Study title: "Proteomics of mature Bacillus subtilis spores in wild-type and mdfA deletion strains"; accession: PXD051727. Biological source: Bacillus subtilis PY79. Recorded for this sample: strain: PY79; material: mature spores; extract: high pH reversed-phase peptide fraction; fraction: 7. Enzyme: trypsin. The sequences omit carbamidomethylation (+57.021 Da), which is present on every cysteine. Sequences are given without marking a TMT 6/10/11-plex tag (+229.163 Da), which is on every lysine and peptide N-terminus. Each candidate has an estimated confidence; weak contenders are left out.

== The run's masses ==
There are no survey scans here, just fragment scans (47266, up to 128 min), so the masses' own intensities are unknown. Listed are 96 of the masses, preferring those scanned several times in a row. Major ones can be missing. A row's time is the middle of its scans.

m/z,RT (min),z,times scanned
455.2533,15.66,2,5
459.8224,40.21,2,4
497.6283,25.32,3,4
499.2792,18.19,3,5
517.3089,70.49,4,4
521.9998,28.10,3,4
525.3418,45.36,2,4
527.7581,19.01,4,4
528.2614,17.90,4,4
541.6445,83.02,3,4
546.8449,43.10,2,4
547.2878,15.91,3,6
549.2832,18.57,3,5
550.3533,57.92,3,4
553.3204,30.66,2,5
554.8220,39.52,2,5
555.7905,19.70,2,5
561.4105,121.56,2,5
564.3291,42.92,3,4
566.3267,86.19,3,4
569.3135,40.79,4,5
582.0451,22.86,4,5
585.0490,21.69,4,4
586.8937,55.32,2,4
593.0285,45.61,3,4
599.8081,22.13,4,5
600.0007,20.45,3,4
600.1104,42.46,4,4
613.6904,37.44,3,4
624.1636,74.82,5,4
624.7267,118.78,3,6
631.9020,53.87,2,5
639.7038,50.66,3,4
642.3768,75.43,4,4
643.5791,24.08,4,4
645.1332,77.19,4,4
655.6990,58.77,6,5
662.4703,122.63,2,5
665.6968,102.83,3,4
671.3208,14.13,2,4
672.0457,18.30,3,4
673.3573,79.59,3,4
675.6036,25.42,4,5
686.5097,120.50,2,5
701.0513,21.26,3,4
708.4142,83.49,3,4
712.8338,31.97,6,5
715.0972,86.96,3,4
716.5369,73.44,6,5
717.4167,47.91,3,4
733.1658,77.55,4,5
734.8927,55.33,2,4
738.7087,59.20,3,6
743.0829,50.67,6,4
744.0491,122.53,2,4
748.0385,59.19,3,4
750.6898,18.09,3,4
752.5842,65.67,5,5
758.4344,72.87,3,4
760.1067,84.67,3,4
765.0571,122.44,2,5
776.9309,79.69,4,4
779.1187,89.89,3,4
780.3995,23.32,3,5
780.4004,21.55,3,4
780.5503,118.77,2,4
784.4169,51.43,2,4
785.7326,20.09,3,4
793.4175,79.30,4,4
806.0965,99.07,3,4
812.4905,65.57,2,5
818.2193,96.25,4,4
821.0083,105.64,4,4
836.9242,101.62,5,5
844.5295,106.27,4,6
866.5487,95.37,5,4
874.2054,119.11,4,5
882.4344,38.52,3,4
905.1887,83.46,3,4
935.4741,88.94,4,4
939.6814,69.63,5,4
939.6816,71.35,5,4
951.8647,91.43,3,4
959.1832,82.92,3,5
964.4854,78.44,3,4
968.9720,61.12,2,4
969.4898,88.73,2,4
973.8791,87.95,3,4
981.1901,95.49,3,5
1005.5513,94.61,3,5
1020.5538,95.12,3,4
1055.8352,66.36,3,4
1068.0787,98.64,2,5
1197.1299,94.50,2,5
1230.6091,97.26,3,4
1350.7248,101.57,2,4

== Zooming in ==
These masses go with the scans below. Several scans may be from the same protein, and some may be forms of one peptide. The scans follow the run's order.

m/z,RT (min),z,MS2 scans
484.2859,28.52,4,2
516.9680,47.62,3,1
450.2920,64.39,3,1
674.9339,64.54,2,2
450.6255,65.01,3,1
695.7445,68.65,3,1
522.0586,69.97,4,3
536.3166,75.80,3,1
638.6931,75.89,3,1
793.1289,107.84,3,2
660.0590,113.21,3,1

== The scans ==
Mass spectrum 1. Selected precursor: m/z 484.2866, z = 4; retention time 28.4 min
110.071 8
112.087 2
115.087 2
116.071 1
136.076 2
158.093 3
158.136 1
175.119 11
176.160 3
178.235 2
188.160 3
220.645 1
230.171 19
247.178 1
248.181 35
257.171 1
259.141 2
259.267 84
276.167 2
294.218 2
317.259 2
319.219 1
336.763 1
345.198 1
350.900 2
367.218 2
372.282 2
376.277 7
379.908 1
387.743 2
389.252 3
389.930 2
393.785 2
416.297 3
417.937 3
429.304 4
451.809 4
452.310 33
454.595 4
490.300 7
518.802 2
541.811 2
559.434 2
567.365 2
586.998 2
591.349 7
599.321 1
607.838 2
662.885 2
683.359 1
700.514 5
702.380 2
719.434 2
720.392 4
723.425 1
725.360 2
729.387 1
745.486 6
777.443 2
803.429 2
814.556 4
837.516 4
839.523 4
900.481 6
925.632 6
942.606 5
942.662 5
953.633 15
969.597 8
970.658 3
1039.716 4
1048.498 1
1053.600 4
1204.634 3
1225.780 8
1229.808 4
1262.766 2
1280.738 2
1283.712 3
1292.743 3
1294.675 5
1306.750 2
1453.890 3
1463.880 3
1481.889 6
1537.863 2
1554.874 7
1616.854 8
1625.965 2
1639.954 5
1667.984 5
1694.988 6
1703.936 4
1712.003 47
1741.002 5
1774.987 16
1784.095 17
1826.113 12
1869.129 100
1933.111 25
Assignment: KINRPM[Oxidation]ETTITR (probable)
Protein: Segregation and condensation protein A (scpA, P35154)
Annotated peaks: whole tag 230.171, b4-NH3 953.633, y1 175.119, y4 490.300, y5 591.349, b9-CH4SO 1481.889, y8-CH4SO 900.481, b2 700.514, a4 942.662, b3 814.556, y6 720.392, y3 389.252, y1-NH3 158.093, y11-CH4SO 1283.712, b4 970.658, y2-NH3 259.141, b1++ 294.218, y7-CH4SO 803.429, a1 559.434, y2 276.167, imm(R-NH3) 112.087, y6-H2O 702.380

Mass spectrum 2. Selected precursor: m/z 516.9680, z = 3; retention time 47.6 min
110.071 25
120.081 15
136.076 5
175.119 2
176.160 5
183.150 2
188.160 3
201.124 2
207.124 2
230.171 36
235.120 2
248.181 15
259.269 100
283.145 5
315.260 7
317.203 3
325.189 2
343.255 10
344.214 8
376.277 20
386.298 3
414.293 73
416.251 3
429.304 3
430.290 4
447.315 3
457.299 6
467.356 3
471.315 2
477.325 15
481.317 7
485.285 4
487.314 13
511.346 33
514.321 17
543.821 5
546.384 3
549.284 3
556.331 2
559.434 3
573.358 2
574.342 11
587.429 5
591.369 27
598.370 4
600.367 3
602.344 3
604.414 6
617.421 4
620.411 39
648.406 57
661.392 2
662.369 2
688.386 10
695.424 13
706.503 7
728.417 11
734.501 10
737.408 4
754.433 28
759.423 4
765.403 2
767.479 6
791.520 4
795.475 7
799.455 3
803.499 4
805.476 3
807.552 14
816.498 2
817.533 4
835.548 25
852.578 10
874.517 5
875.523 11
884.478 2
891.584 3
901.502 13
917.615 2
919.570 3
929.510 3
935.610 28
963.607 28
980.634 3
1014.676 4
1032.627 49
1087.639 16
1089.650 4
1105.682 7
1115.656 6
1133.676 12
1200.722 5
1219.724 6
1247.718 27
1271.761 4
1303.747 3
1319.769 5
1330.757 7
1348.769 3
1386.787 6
Assignment: LAPHFYNTK (secure)
Protein: Uncharacterized aminotransferase YcbU (ycbU, P42253)
Annotated peaks: b2 414.293, b4 648.406, a4 620.411, whole tag 230.171, b3 511.346, y4 754.433, y3 591.369, imm(H) 110.071, y1 376.277, y2 477.325, imm(F) 120.081, y5 901.502, y3-NH3 574.342, b1 343.255, a1 315.260, b5 795.475, a5 767.479, imm(Y) 136.076, y4-NH3 737.408, a2 386.298, y5-NH3 884.478, y3-H2O 573.358

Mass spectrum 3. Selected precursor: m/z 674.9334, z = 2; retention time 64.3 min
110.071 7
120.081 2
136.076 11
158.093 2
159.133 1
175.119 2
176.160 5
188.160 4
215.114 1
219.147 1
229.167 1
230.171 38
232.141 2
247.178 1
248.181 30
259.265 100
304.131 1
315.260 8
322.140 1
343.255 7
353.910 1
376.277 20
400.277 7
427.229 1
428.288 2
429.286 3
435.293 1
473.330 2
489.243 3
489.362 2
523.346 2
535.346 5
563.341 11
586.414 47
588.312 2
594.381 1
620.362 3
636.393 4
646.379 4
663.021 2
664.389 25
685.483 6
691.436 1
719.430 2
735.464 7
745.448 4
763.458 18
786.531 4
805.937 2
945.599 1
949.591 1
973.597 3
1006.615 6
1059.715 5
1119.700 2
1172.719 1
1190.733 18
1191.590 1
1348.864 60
Assignment: LGYTVPIK (secure)
Protein: Carboxylesterase (est, O32232)
Annotated peaks: p 1348.864, y3 586.414, whole tag 230.171, b4 664.389, y1 376.277, b5 763.458, imm(Y) 136.076, b3 563.341, a1 315.260, b1 343.255, a5 735.464, b2 400.277, y7 1006.615, y4 685.483, a3 535.346, y5 786.531, a4 636.393, b5-H2O 745.448, b4-H2O 646.379, b7 973.597, y2 489.362, a7 945.599, y6 949.591, internal-GYT 322.140, internal-GYT-H2O 304.131

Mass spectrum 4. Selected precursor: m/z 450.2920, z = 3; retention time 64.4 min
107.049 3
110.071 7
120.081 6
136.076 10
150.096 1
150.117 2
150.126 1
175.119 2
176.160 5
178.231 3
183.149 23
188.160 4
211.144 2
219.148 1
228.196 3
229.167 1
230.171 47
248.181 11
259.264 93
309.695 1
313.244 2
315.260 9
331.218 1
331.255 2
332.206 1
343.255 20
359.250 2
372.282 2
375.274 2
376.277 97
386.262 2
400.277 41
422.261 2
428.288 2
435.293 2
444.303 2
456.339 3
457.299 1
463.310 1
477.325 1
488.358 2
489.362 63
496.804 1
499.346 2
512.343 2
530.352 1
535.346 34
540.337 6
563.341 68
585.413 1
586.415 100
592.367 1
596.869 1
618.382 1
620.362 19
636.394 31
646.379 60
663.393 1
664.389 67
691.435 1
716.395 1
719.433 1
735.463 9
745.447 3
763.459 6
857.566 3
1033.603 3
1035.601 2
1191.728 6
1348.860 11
The same neutral mass as scan 3, at another charge and at about the same time. The peaks in common include that scan's b1, b2, b3, b4, b5, y1, y2 and y3.
Assignment: LGYTVPIK (secure)
Protein: Carboxylesterase (est, O32232)
Annotated peaks: y3 586.415, y1 376.277, b3 563.341, b4 664.389, y2 489.362, b4-H2O 646.379, whole tag 230.171, b2 400.277, a3 535.346, a4 636.394, internal-PI-CO 183.149, b1 343.255, p 1348.860, imm(Y) 136.076, a1 315.260, a5 735.463, b5 763.459, b5-H2O 745.447, internal-PI 211.144, y1-NH3 359.250, a2 372.282

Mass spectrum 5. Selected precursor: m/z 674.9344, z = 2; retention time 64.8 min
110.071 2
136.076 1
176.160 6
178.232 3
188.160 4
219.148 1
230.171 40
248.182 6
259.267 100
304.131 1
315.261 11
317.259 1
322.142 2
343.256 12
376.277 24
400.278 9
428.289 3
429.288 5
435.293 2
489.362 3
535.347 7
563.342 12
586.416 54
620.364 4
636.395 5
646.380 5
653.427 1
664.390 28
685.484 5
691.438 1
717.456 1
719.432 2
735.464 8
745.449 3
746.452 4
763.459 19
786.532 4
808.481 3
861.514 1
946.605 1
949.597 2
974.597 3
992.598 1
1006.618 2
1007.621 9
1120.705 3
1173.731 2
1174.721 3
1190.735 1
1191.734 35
Same neutral mass as scan 4, at another charge and at about the same time. Shared peaks include that scan's b1, b2, b3, b4, b5, y1, y2 and y3.
Assignment: LGYTVPIK (secure)
Protein: Carboxylesterase (est, O32232)
Annotated peaks: y3 586.416, whole tag 230.171, b4 664.390, y1 376.277, b5 763.459, b3 563.342, b1 343.256, a1 315.261, b2 400.278, a5 735.464, a3 535.347, y4 685.484, a4 636.395, b4-H2O 646.380, y5 786.532, y2 489.362, b5-H2O 745.449, y7 1006.618, internal-GYT 322.142, y6 949.597, imm(Y) 136.076, internal-GYT-H2O 304.131

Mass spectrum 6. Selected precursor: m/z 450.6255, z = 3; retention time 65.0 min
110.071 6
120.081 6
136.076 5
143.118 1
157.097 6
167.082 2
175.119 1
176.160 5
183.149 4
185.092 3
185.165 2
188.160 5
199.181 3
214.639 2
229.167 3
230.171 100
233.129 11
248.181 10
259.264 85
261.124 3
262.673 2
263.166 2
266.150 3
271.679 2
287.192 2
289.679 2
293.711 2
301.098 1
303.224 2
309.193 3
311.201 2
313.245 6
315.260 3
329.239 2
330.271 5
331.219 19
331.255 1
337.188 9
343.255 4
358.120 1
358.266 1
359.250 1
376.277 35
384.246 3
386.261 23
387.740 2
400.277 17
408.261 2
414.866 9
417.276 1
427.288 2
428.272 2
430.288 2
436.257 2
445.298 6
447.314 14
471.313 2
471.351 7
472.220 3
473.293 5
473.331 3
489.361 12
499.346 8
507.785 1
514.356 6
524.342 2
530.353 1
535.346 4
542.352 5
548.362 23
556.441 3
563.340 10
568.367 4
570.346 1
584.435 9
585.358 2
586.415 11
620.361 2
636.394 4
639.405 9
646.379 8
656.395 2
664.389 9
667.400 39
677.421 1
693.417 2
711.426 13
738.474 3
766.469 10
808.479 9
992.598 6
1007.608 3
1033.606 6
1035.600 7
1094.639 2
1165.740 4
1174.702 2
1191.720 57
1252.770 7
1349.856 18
Assignment: LGYTVPIK with an M+1 precursor (probable)
Protein: Carboxylesterase (est, O32232)
Annotated peaks: whole tag 230.171, y1 376.277, b2 400.277, y2 489.361, y3 586.415, b3 563.340, b4 664.389, b4-H2O 646.379, y2-H2O 471.351, imm(Y) 136.076, a4 636.394, a3 535.346, b1 343.255, a1 315.260, y3++ 293.711, y1-NH3 359.250, y1-H2O 358.266

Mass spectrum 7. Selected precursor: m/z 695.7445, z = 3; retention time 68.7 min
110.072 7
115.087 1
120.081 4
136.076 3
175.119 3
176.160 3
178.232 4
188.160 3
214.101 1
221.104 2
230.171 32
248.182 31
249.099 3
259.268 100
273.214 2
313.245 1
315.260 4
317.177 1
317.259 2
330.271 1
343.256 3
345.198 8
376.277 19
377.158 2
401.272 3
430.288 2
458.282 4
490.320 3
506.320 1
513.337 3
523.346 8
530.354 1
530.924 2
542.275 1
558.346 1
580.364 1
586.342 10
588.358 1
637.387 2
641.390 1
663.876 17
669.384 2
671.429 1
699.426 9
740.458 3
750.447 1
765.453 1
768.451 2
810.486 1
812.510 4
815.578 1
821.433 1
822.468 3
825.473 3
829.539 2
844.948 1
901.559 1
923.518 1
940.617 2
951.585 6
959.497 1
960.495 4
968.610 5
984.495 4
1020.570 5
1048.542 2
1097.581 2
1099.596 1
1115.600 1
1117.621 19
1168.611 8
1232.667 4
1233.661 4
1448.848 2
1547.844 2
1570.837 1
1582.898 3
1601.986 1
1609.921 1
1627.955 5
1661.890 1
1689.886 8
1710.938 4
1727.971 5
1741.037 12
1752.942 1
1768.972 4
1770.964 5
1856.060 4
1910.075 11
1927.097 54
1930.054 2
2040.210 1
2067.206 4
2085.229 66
Assignment: DIQLLRPPTGQFNK (secure)
Protein: Probable polysaccharide deacetylase PdaB (pdaB, P50865)
Annotated peaks: p 2085.229, whole tag 230.171, y8 1117.621, y1 376.277, y13 1741.037, b3 586.342, b4 699.426, b1 345.198, b6-NH3 951.585, y12 1627.955, y7 1020.570, b6 968.610, imm(F) 120.081, b5 812.510, b2 458.282, y2 490.320, y5 822.468, y3 637.387, b11 1448.848, a6 940.617, a2 430.288, a4 671.429, y4 765.453, y6 923.518, a3 558.346, y11++ 750.447

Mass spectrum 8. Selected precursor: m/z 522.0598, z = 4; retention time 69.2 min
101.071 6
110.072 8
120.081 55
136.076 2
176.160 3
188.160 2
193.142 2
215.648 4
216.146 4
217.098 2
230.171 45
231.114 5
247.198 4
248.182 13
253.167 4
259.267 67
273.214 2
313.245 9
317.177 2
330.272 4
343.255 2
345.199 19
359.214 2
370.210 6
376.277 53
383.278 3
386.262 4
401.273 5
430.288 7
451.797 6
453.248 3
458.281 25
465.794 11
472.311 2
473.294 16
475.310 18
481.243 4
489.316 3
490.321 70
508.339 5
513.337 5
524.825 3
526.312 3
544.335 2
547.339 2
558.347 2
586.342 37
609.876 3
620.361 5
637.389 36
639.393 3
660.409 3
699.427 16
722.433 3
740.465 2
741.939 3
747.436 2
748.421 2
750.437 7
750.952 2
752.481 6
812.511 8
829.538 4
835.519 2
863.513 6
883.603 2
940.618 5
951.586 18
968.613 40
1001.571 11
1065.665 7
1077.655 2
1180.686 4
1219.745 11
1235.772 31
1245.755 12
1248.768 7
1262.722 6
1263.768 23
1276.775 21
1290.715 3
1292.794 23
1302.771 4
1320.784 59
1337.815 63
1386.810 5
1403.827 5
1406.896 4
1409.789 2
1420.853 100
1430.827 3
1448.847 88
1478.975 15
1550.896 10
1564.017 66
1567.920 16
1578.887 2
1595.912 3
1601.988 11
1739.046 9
Same neutral mass as scan 7, at another charge. Recurring here: scan 7's b3, b4, b5, b6, b11, y1, y2 and y3.
Assignment: DIQLLRPPTGQFNK (secure)
Protein: Probable polysaccharide deacetylase PdaB (pdaB, P50865)
Annotated peaks: a11 1420.853, b11 1448.847, y2 490.321, b10 1320.784, imm(F) 120.081, y1 376.277, whole tag 230.171, b6 968.613, b3 586.342, y3 637.389, a9 1235.772, b2 458.281, b9 1263.768, a10 1292.794, b1 345.199, b6-NH3 951.586, a12 1567.920, y2-NH3 473.294, b4 699.427, b9-H2O 1245.755, b5 812.511, a2 430.288, b7 1065.665, imm(Q) 101.071, y10 1386.810, y3-NH3 620.361, a6 940.618, internal-PPTGQ 481.243, b10-H2O 1302.771, y11-NH3++ 741.939, internal-LLR 383.278, b7-NH3++ 524.825, b11-H2O 1430.827, b12 1595.912, a3 558.347, b12-NH3 1578.887, y4-NH3 748.421, y2-H2O 472.311, y4-H2O 747.436

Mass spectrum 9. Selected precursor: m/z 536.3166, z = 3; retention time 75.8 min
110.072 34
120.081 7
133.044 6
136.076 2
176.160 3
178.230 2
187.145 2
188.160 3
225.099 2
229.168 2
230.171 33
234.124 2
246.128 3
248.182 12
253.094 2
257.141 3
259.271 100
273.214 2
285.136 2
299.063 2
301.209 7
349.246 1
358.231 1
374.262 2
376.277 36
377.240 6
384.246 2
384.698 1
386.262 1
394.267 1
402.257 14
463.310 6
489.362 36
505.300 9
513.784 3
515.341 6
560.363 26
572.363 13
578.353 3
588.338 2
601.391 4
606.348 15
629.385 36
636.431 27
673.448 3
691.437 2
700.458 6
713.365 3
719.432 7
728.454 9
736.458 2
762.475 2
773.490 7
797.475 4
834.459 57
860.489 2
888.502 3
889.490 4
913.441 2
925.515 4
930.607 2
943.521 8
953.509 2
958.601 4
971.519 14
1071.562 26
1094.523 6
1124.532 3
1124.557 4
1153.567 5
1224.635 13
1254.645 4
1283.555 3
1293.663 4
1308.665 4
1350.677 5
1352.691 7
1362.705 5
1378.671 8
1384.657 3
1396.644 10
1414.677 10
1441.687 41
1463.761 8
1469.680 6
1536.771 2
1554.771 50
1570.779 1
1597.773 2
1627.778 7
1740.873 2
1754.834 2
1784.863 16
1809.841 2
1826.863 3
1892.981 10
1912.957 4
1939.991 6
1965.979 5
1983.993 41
Assignment: FQTLDHFLK (secure)
Protein: Uncharacterized protein YrdA (yrdA, O07079)
Annotated peaks: b5 834.459, y1 376.277, y2 489.362, imm(H) 110.072, whole tag 230.171, y3 636.431, b3 606.348, b6 971.519, b2 505.300, a6 943.521, y4 773.490, b4 719.432, imm(F) 120.081, b1 377.240, a3 578.353, b3-H2O 588.338, a4 691.437, b6-H2O 953.509, a1 349.246

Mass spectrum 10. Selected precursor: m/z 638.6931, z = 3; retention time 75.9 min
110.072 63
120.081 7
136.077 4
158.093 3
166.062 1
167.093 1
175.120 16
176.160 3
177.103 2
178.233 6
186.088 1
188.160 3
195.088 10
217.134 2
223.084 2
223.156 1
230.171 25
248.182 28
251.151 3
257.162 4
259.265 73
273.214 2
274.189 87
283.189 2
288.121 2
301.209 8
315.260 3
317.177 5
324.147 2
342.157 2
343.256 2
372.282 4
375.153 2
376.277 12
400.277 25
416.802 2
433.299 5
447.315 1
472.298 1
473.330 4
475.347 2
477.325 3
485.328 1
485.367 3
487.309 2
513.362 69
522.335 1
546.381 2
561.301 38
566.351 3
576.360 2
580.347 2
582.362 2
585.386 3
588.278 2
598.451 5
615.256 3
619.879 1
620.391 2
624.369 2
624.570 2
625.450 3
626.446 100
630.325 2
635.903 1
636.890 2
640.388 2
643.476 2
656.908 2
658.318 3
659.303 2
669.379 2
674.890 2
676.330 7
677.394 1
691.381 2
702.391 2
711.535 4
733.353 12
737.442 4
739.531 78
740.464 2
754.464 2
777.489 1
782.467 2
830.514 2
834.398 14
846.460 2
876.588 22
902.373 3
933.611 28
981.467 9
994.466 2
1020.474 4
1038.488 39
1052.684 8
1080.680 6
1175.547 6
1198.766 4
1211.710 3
Assignment: AVLLLHGFTGN[Deamidated]TADVR (secure)
Protein: Carboxylesterase (est, O32232)
Annotated peaks: b4 626.446, y2 274.189, b5 739.531, b3 513.362, imm(H) 110.072, y10 1038.488, y5 561.301, b7 933.611, b2 400.277, whole tag 230.171, b6 876.588, y1 175.120, y8 834.398, y7 733.353, internal-HG 195.088, y9 981.467, a8 1052.684, b1 301.209, imm(F) 120.081, y6 676.330, y11 1175.547, b8 1080.680, a4 598.451, a2 372.282, y2-NH3 257.162, a5 711.535, y10-H2O 1020.474, y1-NH3 158.093, a3 485.367, y6-H2O 658.318, internal-LH 251.151, a1 273.214, y11++ 588.278, internal-HGF 342.157, internal-N[Deamidated]TA 288.121, y6-NH3 659.303, internal-TGN[Deamidated]T 375.153, b9-H2O++ 582.362, internal-HG-CO 167.093, internal-LH-CO 223.156, b11++ 677.394, b10++ 619.879

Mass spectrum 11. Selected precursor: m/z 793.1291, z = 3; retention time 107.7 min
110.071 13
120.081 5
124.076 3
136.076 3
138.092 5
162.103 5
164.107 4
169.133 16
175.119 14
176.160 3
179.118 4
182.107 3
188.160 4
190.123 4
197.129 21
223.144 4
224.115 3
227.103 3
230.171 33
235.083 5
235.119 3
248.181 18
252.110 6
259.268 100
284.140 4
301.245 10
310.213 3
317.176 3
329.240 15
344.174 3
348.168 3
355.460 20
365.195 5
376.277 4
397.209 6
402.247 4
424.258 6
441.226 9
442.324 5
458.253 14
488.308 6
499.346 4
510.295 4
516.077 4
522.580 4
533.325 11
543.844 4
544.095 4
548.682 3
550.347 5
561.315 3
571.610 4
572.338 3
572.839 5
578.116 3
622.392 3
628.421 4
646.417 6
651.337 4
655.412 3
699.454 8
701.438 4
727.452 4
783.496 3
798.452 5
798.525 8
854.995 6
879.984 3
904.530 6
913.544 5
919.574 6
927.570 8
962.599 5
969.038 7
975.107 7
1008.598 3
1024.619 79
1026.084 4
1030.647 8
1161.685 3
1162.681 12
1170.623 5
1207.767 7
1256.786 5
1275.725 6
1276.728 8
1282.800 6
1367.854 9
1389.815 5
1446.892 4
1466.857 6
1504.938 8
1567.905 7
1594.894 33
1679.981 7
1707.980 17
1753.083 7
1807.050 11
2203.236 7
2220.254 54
Assignment: VLGFFGKEEELVIPWR (secure)
Protein: Probable sporulation protein YlmC (ylmC, O31725)
Annotated peaks: whole tag 230.171, b10 1594.894, b11 1707.980, b1 329.240, y3 458.253, y1 175.119, b12 1807.050, a1 301.245, y3-NH3 441.226, b7 1207.767, a11 1679.981, b4 646.417, imm(F) 120.081, y9 1170.623, b2 442.324, b3 499.346, y2-NH3 344.174, y6 783.496

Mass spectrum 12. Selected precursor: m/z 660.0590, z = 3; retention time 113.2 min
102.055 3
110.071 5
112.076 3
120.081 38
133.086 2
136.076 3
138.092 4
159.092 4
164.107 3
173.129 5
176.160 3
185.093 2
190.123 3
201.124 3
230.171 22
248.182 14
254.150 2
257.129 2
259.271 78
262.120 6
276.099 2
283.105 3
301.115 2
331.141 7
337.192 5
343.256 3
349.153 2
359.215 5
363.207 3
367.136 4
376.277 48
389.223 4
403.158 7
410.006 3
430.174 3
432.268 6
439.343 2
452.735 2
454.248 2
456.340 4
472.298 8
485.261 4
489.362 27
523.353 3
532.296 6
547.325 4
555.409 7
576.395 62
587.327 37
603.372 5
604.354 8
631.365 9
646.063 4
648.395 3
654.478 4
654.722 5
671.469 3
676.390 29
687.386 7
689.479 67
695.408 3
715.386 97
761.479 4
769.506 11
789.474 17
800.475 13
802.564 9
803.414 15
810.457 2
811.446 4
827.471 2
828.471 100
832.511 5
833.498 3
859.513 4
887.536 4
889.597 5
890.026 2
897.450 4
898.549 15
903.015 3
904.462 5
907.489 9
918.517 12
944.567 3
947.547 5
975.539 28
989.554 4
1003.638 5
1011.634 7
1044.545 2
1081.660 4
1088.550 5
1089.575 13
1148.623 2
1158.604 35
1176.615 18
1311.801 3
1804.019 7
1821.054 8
Assignment: ELDQLFNSILSLK (secure)
Protein: Uncharacterized protein YerC (yerC, Q7BVT7)
Annotated peaks: b5 828.471, b4 715.386, y4 689.479, y3 576.395, y1 376.277, imm(F) 120.081, b3 587.327, b8-H2O 1158.604, b6 975.539, y2 489.362, whole tag 230.171, b8 1176.615, a5 800.475, b7 1089.575, y5 802.564, b2 472.298, a4 687.386, internal-FNS-H2O 331.141, internal-FN 262.120, y7 1003.638, y6 889.597, a6 947.547, b1 359.215, internal-SI-CO 173.129, internal-QLF 389.223, b5-NH3 811.446, y4-H2O 671.469, imm(E) 102.055, internal-SI 201.124, a8 1148.623, internal-FNS 349.153, b5-H2O 810.457

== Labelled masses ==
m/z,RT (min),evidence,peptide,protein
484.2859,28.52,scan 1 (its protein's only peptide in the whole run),KINRPM[Oxidation]ETTITR,scpA (rests on one peptide)
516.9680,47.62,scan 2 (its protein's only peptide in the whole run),LAPHFYNTK,ycbU (rests on one peptide)
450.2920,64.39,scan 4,LGYTVPIK,est
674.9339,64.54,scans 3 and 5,LGYTVPIK,est
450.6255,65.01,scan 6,LGYTVPIK with an M+1 precursor,est
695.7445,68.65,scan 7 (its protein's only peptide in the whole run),DIQLLRPPTGQFNK,pdaB (rests on one peptide)
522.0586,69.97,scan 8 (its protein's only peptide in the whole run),DIQLLRPPTGQFNK,pdaB (rests on one peptide)
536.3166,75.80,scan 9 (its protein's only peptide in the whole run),FQTLDHFLK,yrdA (rests on one peptide)
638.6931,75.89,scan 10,AVLLLHGFTGN[Deamidated]TADVR,est
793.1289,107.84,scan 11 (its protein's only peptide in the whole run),VLGFFGKEEELVIPWR,ylmC (rests on one peptide)
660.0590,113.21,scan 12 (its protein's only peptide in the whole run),ELDQLFNSILSLK,yerC (rests on one peptide)

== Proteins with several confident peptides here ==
- Scans 3, 4, 5, 6 and 10: 2 peptides of Carboxylesterase (est, O32232). These scans cover residues 17-32 and 102-109 of its 246 residues.